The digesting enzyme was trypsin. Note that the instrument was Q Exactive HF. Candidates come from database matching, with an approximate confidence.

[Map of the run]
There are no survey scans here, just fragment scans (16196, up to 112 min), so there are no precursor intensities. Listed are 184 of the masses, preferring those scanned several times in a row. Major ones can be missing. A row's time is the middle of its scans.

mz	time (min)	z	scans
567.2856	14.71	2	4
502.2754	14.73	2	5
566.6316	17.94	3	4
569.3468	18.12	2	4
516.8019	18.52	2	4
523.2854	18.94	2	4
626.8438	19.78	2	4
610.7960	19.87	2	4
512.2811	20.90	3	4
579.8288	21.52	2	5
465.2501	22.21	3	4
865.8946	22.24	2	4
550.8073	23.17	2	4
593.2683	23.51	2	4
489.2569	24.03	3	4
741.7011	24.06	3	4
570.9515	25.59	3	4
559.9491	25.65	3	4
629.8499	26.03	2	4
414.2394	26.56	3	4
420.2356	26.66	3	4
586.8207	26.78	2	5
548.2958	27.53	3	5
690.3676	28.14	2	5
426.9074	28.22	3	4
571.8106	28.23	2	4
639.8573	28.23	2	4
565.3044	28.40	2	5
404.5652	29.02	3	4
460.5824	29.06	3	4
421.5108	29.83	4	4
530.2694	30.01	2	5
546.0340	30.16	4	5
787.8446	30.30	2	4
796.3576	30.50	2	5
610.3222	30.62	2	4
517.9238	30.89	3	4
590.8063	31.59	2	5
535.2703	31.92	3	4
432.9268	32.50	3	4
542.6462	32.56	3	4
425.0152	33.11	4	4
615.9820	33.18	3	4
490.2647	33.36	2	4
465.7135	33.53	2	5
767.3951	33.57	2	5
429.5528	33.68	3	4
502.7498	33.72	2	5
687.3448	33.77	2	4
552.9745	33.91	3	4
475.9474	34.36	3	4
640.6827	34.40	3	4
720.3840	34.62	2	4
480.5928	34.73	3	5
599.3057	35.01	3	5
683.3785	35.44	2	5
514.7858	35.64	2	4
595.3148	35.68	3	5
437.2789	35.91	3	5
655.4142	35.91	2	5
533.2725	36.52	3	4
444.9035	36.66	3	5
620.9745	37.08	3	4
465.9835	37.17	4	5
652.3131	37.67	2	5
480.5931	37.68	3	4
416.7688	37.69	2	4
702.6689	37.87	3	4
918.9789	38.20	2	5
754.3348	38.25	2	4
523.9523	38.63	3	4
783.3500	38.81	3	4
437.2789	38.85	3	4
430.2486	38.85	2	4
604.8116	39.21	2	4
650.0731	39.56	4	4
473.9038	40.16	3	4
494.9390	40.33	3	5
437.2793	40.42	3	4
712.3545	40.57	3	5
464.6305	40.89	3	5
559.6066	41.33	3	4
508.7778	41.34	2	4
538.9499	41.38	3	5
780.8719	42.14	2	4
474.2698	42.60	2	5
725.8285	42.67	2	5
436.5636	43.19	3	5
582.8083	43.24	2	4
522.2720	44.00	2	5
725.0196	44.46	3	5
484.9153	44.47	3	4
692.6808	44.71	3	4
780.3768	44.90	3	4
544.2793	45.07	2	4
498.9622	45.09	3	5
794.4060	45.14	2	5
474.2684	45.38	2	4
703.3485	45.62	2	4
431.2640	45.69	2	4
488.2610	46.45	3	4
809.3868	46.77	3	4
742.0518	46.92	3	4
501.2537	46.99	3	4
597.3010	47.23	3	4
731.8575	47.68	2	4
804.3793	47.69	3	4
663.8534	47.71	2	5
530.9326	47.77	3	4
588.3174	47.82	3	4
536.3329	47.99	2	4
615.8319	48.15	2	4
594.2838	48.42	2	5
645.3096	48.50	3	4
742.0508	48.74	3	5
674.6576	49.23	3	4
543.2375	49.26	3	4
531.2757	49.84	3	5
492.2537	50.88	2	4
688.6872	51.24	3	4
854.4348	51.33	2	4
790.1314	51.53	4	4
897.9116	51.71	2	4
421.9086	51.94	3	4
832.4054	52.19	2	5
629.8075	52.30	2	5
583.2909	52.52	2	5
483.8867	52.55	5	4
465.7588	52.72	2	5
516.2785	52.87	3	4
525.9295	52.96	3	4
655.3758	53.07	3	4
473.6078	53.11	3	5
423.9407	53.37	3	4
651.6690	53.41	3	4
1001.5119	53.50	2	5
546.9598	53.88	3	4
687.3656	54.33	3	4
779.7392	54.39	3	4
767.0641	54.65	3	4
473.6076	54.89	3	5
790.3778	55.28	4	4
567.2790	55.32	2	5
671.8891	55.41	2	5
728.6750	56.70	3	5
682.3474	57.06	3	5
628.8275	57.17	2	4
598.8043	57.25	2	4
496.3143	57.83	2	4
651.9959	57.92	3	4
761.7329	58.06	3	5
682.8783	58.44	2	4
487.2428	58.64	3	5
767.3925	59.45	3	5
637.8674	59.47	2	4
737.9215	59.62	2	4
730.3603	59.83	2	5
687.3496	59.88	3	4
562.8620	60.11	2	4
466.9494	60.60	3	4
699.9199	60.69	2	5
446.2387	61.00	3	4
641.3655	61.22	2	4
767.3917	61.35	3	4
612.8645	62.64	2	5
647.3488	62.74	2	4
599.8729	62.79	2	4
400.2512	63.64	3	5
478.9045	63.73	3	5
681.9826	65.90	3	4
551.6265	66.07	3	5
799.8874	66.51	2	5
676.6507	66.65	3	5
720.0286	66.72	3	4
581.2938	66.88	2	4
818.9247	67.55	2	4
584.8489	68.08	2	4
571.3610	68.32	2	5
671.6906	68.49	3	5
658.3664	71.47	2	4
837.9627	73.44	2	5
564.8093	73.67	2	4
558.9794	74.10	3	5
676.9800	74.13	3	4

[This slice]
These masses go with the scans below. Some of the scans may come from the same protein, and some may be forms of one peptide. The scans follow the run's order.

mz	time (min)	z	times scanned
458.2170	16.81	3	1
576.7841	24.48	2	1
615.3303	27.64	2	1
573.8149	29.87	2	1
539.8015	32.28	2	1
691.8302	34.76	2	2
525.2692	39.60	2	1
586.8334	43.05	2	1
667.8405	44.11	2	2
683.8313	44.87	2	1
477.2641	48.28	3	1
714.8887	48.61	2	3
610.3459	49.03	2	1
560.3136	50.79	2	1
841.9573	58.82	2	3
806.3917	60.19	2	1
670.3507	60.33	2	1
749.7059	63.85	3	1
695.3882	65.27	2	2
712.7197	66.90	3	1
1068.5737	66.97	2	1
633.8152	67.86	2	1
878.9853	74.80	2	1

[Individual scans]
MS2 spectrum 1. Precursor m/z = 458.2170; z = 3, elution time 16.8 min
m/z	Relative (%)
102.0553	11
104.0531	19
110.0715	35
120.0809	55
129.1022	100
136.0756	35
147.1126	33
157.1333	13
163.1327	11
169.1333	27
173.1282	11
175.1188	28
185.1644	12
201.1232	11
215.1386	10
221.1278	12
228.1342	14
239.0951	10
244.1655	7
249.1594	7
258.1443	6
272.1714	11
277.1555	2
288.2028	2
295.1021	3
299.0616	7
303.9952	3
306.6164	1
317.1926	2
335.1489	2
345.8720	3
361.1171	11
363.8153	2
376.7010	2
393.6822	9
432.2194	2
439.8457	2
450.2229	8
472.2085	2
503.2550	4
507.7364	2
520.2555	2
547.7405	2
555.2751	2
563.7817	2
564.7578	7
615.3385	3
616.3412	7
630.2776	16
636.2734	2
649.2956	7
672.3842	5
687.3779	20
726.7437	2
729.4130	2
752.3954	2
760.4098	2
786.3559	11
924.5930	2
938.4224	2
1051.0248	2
Candidate: IMNDIHENC[+57.0215]VK 99%
Peak assignments:
102.0553  immonium E
104.0531  immonium M
110.0715  immonium H
129.1022  y1-H2O
147.1126  y1
361.1171  internal MND
393.6822  y6^2+
450.2229  y7^2+
507.7364  y8^2+
520.2555  y4
564.7578  y9^2+
630.2776  y10^2+
649.2956  y5
786.3559  y6

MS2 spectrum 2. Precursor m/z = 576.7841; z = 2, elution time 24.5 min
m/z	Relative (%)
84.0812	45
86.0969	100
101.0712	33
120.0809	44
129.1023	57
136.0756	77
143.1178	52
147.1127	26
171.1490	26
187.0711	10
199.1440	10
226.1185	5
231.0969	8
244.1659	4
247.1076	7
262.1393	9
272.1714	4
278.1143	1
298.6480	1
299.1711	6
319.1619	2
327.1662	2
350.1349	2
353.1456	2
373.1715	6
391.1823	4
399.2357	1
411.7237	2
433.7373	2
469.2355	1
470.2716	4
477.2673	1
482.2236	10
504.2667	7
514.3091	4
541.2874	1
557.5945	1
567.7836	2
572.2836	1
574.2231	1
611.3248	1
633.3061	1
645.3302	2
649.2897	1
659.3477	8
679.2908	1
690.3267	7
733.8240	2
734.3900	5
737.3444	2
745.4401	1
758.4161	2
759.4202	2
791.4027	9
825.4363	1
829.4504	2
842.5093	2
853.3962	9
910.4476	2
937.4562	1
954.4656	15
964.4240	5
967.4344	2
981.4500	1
Candidate: GIQYGELEDK at M+1 50% or GIQYGEIEDK at M+1 50%
I/L variants: identical fragment masses.
Peak assignments for the leading candidate:
84.0812  immonium K-NH3
86.0969  immonium L/I
101.0712  immonium Q
129.1023  y1-H2O
136.0756  immonium Y
143.1178  a2
147.1127  y1
187.0711  internal GE
262.1393  y2
299.1711  b3
350.1349  internal YGE
373.1715  y3-H2O
391.1823  y3
482.2236  y8-H2O^2+
504.2667  y4
633.3061  y5
690.3267  y6
853.3962  y7
964.4240  y8-NH3
981.4500  y8

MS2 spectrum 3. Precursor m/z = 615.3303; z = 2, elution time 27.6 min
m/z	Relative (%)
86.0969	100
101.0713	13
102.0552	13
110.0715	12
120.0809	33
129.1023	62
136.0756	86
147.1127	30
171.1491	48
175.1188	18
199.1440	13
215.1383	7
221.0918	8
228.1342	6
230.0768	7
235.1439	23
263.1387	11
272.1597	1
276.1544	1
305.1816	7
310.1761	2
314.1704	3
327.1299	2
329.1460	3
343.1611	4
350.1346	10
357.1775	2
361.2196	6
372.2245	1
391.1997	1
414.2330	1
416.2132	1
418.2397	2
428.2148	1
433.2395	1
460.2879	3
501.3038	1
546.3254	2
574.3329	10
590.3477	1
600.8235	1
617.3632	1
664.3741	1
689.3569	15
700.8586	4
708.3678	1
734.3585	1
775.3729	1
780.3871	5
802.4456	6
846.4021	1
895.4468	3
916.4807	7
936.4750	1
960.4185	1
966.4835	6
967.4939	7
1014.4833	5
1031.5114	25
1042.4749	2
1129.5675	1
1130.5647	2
Candidate: VVDNLDNVSVR 99%
Peak assignments:
86.0969  immonium L/I
171.1491  a2
175.1188  y1
199.1440  b2
228.1342  internal NL
230.0768  internal DN
314.1704  b3
329.1460  internal VDN
343.1611  internal DNL
361.2196  y3
428.2148  b4
460.2879  y4
574.3329  y5
689.3569  y6
802.4456  y7
916.4807  y8
1014.4833  y9-NH3
1031.5114  y9

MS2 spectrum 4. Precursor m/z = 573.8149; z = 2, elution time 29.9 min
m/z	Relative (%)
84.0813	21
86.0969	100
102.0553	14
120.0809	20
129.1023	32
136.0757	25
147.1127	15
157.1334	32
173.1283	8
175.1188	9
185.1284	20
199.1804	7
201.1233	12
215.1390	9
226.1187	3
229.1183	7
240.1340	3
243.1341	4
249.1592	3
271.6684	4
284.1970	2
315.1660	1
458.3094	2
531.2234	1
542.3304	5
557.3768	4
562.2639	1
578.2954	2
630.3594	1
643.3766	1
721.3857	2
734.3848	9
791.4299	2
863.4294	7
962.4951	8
Candidate: AIVEGVNMVSK 99%
Peak assignments:
84.0813  immonium K-NH3
86.0969  immonium L/I
102.0553  immonium E
129.1023  y1-H2O
147.1127  y1
157.1334  a2
185.1284  b2
201.1233  internal VE-CO
229.1183  internal VE
284.1970  b3
578.2954  y5
734.3848  y7
863.4294  y8
962.4951  y9

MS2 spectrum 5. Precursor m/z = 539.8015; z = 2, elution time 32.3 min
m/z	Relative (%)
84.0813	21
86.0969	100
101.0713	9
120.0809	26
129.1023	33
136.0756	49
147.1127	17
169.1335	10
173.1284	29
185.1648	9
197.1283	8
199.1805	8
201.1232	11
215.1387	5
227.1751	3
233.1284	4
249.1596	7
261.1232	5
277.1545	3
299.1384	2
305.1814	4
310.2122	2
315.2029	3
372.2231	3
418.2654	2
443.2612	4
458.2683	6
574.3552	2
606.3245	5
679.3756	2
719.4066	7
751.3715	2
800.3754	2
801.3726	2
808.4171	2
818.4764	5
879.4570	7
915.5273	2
Candidate: YPVLYAGPAK 99%
Peak assignments:
84.0813  immonium K-NH3
86.0969  immonium L/I
129.1023  y1-H2O
136.0756  immonium Y
147.1127  y1
169.1335  internal PV-CO
197.1283  internal PV
201.1232  y2-NH3
233.1284  a2
249.1596  internal LY-CO
261.1232  b2
277.1545  internal LY
310.2122  internal PVL
315.2029  y3
372.2231  y4
443.2612  y5
458.2683  y9^2+
606.3245  y6
719.4066  y7
818.4764  y8
915.5273  y9

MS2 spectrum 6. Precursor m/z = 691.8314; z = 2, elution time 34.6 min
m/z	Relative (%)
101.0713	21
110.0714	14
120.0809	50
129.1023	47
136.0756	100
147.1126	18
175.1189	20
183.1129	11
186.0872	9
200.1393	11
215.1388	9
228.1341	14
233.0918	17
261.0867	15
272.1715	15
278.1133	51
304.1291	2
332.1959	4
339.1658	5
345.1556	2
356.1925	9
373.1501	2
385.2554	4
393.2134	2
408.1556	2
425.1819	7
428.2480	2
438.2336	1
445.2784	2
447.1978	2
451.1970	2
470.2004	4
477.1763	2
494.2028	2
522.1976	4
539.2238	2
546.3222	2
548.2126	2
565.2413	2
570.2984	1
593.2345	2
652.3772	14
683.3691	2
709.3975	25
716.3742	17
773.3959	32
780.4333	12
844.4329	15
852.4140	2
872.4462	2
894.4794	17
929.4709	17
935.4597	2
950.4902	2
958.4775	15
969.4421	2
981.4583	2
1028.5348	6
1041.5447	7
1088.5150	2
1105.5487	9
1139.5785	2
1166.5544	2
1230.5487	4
Candidate: YNFNAGPSM[+15.9949]LPR 99%
Peak assignments:
120.0809  immonium F
136.0756  immonium Y
175.1189  y1
186.0872  internal NA
261.0867  b2-NH3
272.1715  y2
278.1133  b2
385.2554  y3
408.1556  b3-NH3
425.1819  b3
447.1978  internal NFNA
522.1976  b4-NH3
539.2238  b4
593.2345  b5-NH3
652.3772  y6-CH4SO
709.3975  y7-CH4SO
716.3742  y6
773.3959  y7
780.4333  y8-CH4SO
844.4329  y8
894.4794  y9-CH4SO
958.4775  y9
1041.5447  y10-CH4SO
1088.5150  y10-NH3
1105.5487  y10

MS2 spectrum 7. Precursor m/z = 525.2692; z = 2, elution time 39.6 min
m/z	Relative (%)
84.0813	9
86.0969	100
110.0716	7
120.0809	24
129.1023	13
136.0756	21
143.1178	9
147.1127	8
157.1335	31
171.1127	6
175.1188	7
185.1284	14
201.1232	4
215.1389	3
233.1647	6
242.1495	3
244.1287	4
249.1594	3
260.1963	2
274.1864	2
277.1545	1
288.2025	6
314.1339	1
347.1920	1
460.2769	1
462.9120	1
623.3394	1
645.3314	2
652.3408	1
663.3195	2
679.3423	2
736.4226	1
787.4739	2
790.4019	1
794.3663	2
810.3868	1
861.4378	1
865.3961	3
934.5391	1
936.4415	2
Candidate: LAADFEDLR 99%
Peak assignments:
86.0969  immonium L/I
120.0809  immonium F
157.1335  a2
175.1188  y1
185.1284  b2
288.2025  y2
679.3423  y5
794.3663  y6
865.3961  y7
936.4415  y8

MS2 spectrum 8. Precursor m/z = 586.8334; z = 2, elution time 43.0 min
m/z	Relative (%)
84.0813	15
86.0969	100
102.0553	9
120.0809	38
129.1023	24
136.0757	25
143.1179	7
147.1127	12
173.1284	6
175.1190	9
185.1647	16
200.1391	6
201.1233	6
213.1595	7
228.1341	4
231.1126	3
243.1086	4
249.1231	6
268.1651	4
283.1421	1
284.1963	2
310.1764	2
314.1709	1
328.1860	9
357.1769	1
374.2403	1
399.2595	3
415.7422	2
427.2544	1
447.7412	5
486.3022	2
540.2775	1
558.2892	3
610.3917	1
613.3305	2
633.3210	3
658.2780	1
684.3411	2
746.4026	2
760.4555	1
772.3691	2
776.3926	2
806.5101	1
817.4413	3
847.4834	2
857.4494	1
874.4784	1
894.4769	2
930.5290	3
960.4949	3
Candidate: IVN[+0.9840]VLGSDGKLG 50% or something else 50%
Peak assignments:
84.0813  immonium K-NH3
86.0969  immonium L/I
185.1647  a2
213.1595  b2
310.1764  b3-H2O
314.1709  internal VN[+0.9840]V
328.1860  b3
374.2403  y4
399.2595  a4
427.2544  b4
558.2892  y6-H2O
633.3210  y7
746.4026  y8
960.4949  y10

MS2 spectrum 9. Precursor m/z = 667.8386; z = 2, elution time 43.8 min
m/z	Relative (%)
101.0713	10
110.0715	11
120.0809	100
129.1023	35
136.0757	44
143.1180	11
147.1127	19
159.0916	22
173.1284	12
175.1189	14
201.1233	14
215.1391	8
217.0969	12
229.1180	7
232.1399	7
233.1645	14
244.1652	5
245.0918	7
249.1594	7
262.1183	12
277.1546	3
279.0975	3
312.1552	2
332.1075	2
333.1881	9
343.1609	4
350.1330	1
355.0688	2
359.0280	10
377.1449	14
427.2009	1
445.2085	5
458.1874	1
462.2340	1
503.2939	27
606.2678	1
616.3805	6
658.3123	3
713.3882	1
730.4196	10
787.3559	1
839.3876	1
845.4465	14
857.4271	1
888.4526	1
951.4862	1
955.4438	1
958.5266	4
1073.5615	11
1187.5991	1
Candidate: FNDLDNIGITGR 99%
Peak assignments:
120.0809  immonium F
175.1189  y1
201.1233  internal DL-CO
215.1391  internal IT
229.1180  internal DL
232.1399  y2
245.0918  b2-NH3
262.1183  b2
333.1881  y3
343.1609  internal NDL
377.1449  b3
458.1874  internal NDLD
503.2939  y5
616.3805  y6
713.3882  y7-NH3
730.4196  y7
845.4465  y8
958.5266  y9
1073.5615  y10
1187.5991  y11

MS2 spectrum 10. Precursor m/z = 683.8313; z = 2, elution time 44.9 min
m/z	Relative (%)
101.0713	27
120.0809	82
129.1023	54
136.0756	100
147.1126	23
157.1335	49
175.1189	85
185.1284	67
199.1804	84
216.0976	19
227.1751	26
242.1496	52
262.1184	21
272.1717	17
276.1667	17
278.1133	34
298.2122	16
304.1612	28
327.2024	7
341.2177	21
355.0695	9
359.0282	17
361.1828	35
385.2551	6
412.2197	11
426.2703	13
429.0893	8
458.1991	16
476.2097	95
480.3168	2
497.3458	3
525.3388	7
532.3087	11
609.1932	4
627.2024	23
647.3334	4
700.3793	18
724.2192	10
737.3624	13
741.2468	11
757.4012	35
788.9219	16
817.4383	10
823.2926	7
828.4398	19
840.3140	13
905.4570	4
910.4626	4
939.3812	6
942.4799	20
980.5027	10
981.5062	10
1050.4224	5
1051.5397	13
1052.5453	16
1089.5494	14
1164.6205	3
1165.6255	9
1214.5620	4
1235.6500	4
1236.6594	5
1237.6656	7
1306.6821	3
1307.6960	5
Relative to scan 6, this peptide measures about 16.00 Da lighter. Shared peaks include scan 6's b2, y1, y2 and y3. Shifted by that mass: that scan's y6 to 700.3793, y7 to 757.4012, y8 to 828.4398, y9 to 942.4799, y10 to 1089.5494.
Candidate: YNFNAGPSMLPR 99%
Peak assignments:
120.0809  immonium F
136.0756  immonium Y
175.1189  y1
272.1717  y2
278.1133  b2
385.2551  y3
700.3793  y6
757.4012  y7
828.4398  y8
942.4799  y9
1089.5494  y10

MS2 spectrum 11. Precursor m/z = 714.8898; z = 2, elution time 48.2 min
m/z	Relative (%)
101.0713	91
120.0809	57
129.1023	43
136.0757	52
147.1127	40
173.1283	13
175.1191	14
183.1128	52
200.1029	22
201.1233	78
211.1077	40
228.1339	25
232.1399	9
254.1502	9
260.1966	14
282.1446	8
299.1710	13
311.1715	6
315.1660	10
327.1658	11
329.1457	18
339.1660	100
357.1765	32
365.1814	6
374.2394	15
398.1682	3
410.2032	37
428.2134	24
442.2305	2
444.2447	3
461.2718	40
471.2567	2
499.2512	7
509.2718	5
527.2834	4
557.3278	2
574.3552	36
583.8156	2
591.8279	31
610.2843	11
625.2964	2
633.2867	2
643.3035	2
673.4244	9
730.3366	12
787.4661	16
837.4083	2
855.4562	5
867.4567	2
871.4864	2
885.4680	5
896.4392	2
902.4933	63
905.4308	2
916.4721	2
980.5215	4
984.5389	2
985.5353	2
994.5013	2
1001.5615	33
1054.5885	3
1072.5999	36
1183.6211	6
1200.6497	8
Candidate: EVQAVDNVLSNIK 99%
Peak assignments:
101.0713  immonium Q
129.1023  y1-H2O
147.1127  y1
200.1029  internal QA
201.1233  a2
211.1077  b2-H2O
228.1339  internal VQ
260.1966  y2
299.1710  internal VQA
315.1660  internal LSN
329.1457  internal VDN
339.1660  b3-H2O
357.1765  b3
374.2394  y3
410.2032  b4-H2O
428.2134  b4
442.2305  internal DNVL
444.2447  y4-NH3
461.2718  y4
509.2718  b5-H2O
527.2834  b5
557.3278  y5-NH3
574.3552  y5
591.8279  y11-H2O^2+
673.4244  y6
787.4661  y7
837.4083  b8-H2O
885.4680  y8-NH3
902.4933  y8
984.5389  y9-NH3
985.5353  y9-NH3 iso1
1001.5615  y9
1054.5885  y10-H2O
1072.5999  y10
1183.6211  y11-NH3
1200.6497  y11

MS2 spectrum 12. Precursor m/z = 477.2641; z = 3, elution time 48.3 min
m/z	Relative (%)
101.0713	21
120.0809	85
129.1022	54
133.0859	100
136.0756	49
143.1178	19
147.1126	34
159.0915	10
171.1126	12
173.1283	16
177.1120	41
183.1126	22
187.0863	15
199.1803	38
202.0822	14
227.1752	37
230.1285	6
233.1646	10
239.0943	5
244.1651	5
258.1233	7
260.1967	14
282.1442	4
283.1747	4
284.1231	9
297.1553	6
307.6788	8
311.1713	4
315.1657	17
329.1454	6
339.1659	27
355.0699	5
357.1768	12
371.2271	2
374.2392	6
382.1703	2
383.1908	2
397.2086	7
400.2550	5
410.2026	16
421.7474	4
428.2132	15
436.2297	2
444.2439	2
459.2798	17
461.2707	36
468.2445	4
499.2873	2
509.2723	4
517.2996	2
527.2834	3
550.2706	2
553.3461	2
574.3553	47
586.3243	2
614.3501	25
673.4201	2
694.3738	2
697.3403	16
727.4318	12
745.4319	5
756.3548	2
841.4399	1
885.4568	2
Candidate: EVQAVDNVLSNIK at M+1 99%
Peak assignments:
101.0713  immonium Q
129.1022  y1-H2O
147.1126  y1
260.1967  y2
297.1553  internal LSN-H2O
315.1657  internal LSN
329.1454  internal VDN
339.1659  b3-H2O
357.1768  b3
374.2392  y3
410.2026  b4-H2O
428.2132  b4
444.2439  y4-NH3
461.2707  y4
499.2873  a5
509.2723  b5-H2O
527.2834  b5
574.3553  y5
673.4201  y6
756.3548  b7

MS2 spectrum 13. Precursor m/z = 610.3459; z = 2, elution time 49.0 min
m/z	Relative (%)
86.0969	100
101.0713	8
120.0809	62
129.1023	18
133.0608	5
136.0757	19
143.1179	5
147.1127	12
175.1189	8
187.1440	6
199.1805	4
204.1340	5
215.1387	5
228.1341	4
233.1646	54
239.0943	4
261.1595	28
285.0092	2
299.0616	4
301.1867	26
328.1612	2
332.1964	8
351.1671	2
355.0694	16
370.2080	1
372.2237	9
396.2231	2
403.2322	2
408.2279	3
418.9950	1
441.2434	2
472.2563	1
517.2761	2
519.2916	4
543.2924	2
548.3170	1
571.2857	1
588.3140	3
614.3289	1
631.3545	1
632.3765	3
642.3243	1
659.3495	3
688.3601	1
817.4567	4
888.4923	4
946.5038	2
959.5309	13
Candidate: FIAAGQLFAPGK 99%
Peak assignments:
86.0969  immonium L/I
101.0713  immonium Q
120.0809  immonium F
129.1023  y1-H2O
147.1127  y1
204.1340  y2
233.1646  a2
261.1595  b2
301.1867  y3
328.1612  internal AAGQ
332.1964  b3
370.2080  internal AGQL
372.2237  y4
403.2322  b4
519.2916  y5
571.2857  b6-NH3
588.3140  b6
632.3765  y6
817.4567  y8
888.4923  y9
959.5309  y10

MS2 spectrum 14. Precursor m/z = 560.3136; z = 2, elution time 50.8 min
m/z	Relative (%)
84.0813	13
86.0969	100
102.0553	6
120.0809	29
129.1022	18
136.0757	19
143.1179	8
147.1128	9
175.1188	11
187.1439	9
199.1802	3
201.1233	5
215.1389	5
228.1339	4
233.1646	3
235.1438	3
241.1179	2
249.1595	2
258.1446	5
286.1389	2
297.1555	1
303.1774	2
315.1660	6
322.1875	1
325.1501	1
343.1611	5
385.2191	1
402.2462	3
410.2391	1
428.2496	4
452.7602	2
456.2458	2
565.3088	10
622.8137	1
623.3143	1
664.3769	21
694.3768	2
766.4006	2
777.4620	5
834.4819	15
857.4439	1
Candidate: N[+0.9840]GLGIVYVQR 98%
Peak assignments:
86.0969  immonium L/I
136.0757  immonium Y
175.1188  y1
228.1339  internal VQ
258.1446  a3
286.1389  b3
303.1774  y2
315.1660  a4
325.1501  b4-H2O
343.1611  b4
385.2191  y3-NH3
402.2462  y3
428.2496  a5
456.2458  b5
565.3088  y4
664.3769  y5
777.4620  y6
834.4819  y7

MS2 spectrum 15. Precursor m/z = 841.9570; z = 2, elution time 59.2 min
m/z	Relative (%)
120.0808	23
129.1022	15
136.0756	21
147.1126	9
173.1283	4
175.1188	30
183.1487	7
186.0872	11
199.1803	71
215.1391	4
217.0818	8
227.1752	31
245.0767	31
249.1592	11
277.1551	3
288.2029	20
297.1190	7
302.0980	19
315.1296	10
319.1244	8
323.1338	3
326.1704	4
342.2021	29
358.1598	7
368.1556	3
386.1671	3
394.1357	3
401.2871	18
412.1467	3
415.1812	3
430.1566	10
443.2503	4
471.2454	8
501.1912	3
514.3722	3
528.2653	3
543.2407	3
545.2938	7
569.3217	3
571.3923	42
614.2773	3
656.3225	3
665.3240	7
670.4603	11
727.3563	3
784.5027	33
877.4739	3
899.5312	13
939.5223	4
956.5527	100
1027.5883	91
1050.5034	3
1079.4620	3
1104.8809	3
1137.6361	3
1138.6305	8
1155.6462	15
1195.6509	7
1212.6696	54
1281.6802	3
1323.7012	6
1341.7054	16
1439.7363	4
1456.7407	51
Candidate: ILDEGQAGDNVGLLLR 99%
Peak assignments:
175.1188  y1
186.0872  internal GQ
199.1803  a2
217.0818  internal DE-CO
227.1752  b2
245.0767  internal DE
288.2029  y2
297.1190  internal EGQ-H2O
302.0980  internal DEG
315.1296  internal EGQ
342.2021  b3
358.1598  internal LDE
386.1671  internal EGQA
401.2871  y3
415.1812  internal LDEG
430.1566  internal DEGQ
443.2503  a4
471.2454  b4
514.3722  y4
528.2653  b5
569.3217  y11-H2O^2+
571.3923  y5
656.3225  b6
670.4603  y6
727.3563  b7
784.5027  y7
899.5312  y8
939.5223  y9-NH3
956.5527  y9
1027.5883  y10
1137.6361  y11-H2O
1138.6305  y11-NH3
1155.6462  y11
1195.6509  y12-NH3
1212.6696  y12
1323.7012  y13-H2O
1341.7054  y13
1456.7407  y14

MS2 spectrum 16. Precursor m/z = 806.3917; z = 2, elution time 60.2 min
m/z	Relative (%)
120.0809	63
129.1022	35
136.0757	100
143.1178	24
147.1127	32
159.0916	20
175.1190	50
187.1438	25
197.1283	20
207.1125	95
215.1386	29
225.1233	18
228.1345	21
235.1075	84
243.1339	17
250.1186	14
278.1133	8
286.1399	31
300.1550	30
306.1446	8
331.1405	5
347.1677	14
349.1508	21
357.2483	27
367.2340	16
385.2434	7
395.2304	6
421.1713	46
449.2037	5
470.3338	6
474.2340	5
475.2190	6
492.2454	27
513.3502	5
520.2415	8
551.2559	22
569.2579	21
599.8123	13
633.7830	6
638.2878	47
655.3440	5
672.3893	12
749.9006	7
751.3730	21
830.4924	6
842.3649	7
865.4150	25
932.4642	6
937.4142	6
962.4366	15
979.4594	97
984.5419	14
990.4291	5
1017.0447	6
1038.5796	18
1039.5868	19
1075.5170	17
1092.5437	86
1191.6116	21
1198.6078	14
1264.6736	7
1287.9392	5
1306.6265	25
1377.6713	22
Candidate: AYADVINNLSGFGDR 99%
Peak assignments:
120.0809  immonium F
136.0757  immonium Y
175.1190  y1
207.1125  a2
228.1345  internal IN
235.1075  b2
286.1399  internal ADV
306.1446  b3
347.1677  y3
349.1508  internal SGFG
421.1713  b4
449.2037  internal YADV
492.2454  a5
520.2415  b5
551.2559  y5
638.2878  y6
751.3730  y7
865.4150  y8
962.4366  y9-NH3
979.4594  y9
1075.5170  y10-NH3
1092.5437  y10
1191.6116  y11
1306.6265  y12
1377.6713  y13

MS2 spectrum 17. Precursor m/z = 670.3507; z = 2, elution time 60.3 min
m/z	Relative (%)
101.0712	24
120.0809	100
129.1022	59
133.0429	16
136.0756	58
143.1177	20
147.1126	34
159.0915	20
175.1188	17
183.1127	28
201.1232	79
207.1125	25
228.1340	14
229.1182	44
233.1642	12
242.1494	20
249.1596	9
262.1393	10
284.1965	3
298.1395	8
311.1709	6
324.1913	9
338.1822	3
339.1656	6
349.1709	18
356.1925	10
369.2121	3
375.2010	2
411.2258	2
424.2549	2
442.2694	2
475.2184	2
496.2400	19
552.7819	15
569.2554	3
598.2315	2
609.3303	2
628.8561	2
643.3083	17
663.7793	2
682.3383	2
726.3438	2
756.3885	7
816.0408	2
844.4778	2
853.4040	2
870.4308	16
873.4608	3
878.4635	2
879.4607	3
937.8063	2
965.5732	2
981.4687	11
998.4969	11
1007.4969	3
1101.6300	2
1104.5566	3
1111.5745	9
Candidate: EVIQNLFFSDK 99%
Peak assignments:
101.0712  immonium Q
120.0809  immonium F
129.1022  y1-H2O
147.1126  y1
201.1232  a2
228.1340  internal NL
229.1182  b2
242.1494  internal IQ
262.1393  y2
324.1913  b3-H2O
349.1709  y3
356.1925  internal IQN
375.2010  internal NLF
496.2400  y4
643.3083  y5
756.3885  y6
853.4040  y7-NH3
870.4308  y7
981.4687  y8-NH3
998.4969  y8
1111.5745  y9

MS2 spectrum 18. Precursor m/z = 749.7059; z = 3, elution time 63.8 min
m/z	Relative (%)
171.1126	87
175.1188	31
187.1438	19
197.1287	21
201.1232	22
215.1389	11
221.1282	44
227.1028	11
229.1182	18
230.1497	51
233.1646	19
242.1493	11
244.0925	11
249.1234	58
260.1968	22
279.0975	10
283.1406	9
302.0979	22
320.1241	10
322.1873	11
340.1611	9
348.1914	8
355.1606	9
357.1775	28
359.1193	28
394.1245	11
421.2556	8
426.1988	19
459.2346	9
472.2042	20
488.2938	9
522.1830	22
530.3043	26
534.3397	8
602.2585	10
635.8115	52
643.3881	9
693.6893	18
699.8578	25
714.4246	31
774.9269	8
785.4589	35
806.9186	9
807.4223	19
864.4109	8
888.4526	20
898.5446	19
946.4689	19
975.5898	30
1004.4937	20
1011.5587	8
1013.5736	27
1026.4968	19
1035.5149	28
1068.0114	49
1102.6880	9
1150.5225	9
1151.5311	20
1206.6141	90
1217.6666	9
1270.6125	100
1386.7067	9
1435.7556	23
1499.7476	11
Candidate: LGADDYITKPFSM[+15.9949]EELVFR 50% or IGADDYITKPFSM[+15.9949]EELVFR 50%
I/L variants: identical fragment masses.
Peak assignments for the leading candidate:
171.1126  b2
175.1188  y1
242.1493  b3
244.0925  internal GAD
302.0979  internal ADD
322.1873  y2
357.1775  b4
359.1193  internal GADD
394.1245  internal DDY
421.2556  y3
472.2042  b5
534.3397  y4
635.8115  y10^2+
699.8578  y11^2+
774.9269  y13-CH4SO^2+
806.9186  y13^2+
888.4526  y14^2+
1026.4968  y8
1206.6141  y10-CH4SO
1270.6125  y10
1435.7556  y12-CH4SO
1499.7476  y12

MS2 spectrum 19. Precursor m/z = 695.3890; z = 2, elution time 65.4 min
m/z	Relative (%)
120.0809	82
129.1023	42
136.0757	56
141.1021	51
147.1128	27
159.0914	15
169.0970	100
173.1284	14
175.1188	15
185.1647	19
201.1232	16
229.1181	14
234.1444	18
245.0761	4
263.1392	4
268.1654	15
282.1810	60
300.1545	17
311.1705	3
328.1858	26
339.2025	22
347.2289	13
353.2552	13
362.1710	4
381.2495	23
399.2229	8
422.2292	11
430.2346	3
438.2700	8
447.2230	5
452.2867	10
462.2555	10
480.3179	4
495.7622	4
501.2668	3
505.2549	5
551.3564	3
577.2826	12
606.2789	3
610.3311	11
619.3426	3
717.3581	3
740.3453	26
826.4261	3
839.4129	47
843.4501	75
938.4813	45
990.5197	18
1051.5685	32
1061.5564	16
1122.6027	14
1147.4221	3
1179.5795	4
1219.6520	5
Candidate: GLPALVVYDDLSK 99%
Peak assignments:
129.1023  y1-H2O
136.0757  immonium Y
147.1128  y1
234.1444  y2
268.1654  b3
282.1810  internal LPA
339.2025  b4
347.2289  y3
381.2495  internal PALV
452.2867  b5
462.2555  y4
480.3179  internal PALVV
551.3564  b6
577.2826  y5
610.3311  y11^2+
740.3453  y6
839.4129  y7
938.4813  y8
1051.5685  y9
1122.6027  y10
1219.6520  y11
Looks chimeric with: VDIAFPQLGLC[+57.0215]R (2+, m/z 694.87): y1 175.1188, b3 328.1858, b4 399.2229, y4 505.2549, y7 843.4501, y8 990.5197, y9 1061.5564

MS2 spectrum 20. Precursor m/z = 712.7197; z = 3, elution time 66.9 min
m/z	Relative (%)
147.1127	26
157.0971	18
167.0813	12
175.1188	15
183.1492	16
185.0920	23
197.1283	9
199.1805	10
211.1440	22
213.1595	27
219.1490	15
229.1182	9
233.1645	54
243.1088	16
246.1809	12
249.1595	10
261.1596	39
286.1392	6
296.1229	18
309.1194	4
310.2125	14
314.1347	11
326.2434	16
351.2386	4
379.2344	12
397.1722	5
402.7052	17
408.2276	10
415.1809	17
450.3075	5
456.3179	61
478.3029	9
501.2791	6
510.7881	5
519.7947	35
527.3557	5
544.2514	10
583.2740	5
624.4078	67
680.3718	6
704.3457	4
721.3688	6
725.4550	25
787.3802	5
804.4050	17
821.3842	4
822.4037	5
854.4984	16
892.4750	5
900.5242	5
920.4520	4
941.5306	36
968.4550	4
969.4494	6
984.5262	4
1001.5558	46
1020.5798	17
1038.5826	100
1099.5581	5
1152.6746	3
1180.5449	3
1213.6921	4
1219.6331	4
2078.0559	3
Candidate: IFFANQTYLPSETPAPLVK 99%
Peak assignments:
147.1127  y1
157.0971  internal PS-CO
167.0813  internal PS-H2O
183.1492  internal LP-CO
185.0920  internal PS
211.1440  internal LP
213.1595  internal LV
233.1645  a2
243.1088  internal NQ
246.1809  y2
261.1596  b2
296.1229  internal PSE-H2O
310.2125  internal PLV
314.1347  internal PSE
379.2344  internal PAPL
408.2276  b3
415.1809  internal PSET
456.3179  y4
478.3029  internal PAPLV
510.7881  y10-H2O^2+
519.7947  y10^2+
527.3557  y5
583.2740  internal PSETPA
624.4078  y6
704.3457  b6-NH3
721.3688  b6
725.4550  y7
804.4050  b7-H2O
854.4984  y8
941.5306  y9
968.4550  b8-NH3
1020.5798  y10-H2O
1038.5826  y10

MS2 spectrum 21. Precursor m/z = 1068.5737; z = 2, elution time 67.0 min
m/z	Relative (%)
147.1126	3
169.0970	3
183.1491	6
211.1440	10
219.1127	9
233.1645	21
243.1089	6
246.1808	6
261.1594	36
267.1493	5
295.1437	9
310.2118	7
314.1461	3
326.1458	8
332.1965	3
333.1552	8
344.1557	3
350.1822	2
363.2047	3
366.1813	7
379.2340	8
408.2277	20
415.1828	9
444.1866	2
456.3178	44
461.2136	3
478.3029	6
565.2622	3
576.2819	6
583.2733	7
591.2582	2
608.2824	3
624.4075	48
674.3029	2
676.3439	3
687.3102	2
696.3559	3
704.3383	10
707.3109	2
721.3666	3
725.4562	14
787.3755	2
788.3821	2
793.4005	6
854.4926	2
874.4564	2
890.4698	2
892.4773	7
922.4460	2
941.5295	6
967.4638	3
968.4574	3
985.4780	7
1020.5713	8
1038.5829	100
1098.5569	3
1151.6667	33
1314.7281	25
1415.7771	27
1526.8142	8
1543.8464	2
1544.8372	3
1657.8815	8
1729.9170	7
The same neutral mass as scan 20, in a different charge state and at about the same time. The peaks in common include scan 20's y1, y2, y4, y6, y7, y8, y9 and y10.
Candidate: IFFANQTYLPSETPAPLVK 99%
Peak assignments:
147.1126  y1
169.0970  internal PA
183.1491  internal LP-CO
211.1440  internal LP
219.1127  internal FA
233.1645  a2
243.1089  internal NQ
246.1808  y2
261.1594  b2
267.1493  internal FF-CO
295.1437  internal FF
310.2118  internal PLV
314.1461  internal ANQ
326.1458  internal NQT-H2O
333.1552  internal FAN
344.1557  internal NQT
366.1813  internal FFA
379.2340  internal PAPL
408.2277  b3
415.1828  internal PSET
456.3178  y4
461.2136  internal FANQ
478.3029  internal PAPLV
576.2819  b5-NH3
583.2733  internal PSETPA
624.4075  y6
704.3383  b6-NH3
721.3666  b6
725.4562  y7
854.4926  y8
941.5295  y9
967.4638  b8-H2O
968.4574  b8-NH3
985.4780  b8
1020.5713  y10-H2O
1038.5829  y10
1098.5569  b9
1151.6667  y11
1314.7281  y12
1415.7771  y13
1526.8142  y14-NH3
1543.8464  y14
1544.8372  y14 iso1
1657.8815  y15

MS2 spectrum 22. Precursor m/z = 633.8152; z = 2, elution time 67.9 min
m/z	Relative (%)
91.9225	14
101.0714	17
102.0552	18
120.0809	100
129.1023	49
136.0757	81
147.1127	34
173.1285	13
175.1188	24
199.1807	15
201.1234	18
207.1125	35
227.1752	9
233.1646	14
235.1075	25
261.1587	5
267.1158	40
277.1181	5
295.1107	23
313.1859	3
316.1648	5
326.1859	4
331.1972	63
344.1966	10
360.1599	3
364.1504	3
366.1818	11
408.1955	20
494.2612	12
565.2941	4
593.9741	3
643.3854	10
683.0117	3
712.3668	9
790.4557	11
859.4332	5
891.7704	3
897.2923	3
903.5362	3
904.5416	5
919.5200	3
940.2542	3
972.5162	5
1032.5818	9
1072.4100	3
Candidate: M[+15.9949]FLFFAYPSK 99%
Peak assignments:
120.0809  immonium F
129.1023  y1-H2O
136.0757  immonium Y
147.1127  y1
207.1125  internal AY-CO
233.1646  internal FL-CO
235.1075  internal AY
261.1587  internal FL
267.1158  a2
295.1107  b2
313.1859  y3-H2O
331.1972  y3
344.1966  b3-CH4SO
366.1818  internal FFA
408.1955  b3
494.2612  y4
565.2941  y5
712.3668  y6
859.4332  y7
972.5162  y8

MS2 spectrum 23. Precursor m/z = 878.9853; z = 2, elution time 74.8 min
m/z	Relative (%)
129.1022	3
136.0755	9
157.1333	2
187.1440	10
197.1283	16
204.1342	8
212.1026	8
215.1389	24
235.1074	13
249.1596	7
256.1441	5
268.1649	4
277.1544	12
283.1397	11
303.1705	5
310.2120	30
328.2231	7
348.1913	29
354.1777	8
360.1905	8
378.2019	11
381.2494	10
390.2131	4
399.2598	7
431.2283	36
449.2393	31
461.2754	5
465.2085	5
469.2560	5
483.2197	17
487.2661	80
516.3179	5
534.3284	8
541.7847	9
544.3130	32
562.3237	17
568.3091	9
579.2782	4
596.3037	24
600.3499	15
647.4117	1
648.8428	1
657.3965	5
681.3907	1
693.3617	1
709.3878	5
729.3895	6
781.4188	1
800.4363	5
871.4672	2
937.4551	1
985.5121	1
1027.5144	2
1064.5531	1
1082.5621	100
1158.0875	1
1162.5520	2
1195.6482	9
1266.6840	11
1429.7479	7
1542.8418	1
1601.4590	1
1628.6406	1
Candidate: ITIYAIPNAAELPWGK 99%
Peak assignments:
129.1022  y1-H2O
136.0755  immonium Y
187.1440  a2
197.1283  b2-H2O
204.1342  y2
212.1026  internal PN
215.1389  b2
235.1074  internal YA
249.1596  internal IY-CO
277.1544  internal IY
283.1397  internal PNA
310.2120  b3-H2O
328.2231  b3
348.1913  internal IYA
354.1777  internal PNAA
360.1905  internal TIY-H2O
378.2019  internal TIY
390.2131  y3
449.2393  internal TIYA
461.2754  internal IYAI
469.2560  y4-H2O
483.2197  internal PNAAE
487.2661  y4
534.3284  a5
541.7847  y10^2+
544.3130  b5-H2O
562.3237  b5
596.3037  internal PNAAEL
600.3499  y5
657.3965  b6-H2O
729.3895  y6
800.4363  y7
871.4672  y8
985.5121  y9
1064.5531  y10-H2O
1082.5621  y10
1195.6482  y11
1266.6840  y12
1429.7479  y13
1542.8418  y14

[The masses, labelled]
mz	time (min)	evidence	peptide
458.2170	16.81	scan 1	IMNDIHENC[+57.0215]VK
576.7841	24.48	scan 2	GIQYGELEDK at M+1 (I or L uncertain)
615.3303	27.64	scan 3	VVDNLDNVSVR
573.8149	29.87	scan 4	AIVEGVNMVSK
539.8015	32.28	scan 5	YPVLYAGPAK
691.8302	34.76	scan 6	YNFNAGPSM[+15.9949]LPR
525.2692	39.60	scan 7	LAADFEDLR
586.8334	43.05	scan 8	IVN[+0.9840]VLGSDGKLG (uncertain)
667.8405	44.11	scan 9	FNDLDNIGITGR
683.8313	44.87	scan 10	YNFNAGPSMLPR
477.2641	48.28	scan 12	EVQAVDNVLSNIK at M+1
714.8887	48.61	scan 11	EVQAVDNVLSNIK
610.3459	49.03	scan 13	FIAAGQLFAPGK
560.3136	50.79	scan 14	N[+0.9840]GLGIVYVQR
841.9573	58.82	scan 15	ILDEGQAGDNVGLLLR
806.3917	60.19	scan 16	AYADVINNLSGFGDR
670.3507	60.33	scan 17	EVIQNLFFSDK
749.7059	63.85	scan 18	LGADDYITKPFSM[+15.9949]EELVFR (I or L uncertain)
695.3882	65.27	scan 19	GLPALVVYDDLSK
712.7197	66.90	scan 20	IFFANQTYLPSETPAPLVK
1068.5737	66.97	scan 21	IFFANQTYLPSETPAPLVK
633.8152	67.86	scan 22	M[+15.9949]FLFFAYPSK
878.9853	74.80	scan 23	ITIYAIPNAAELPWGK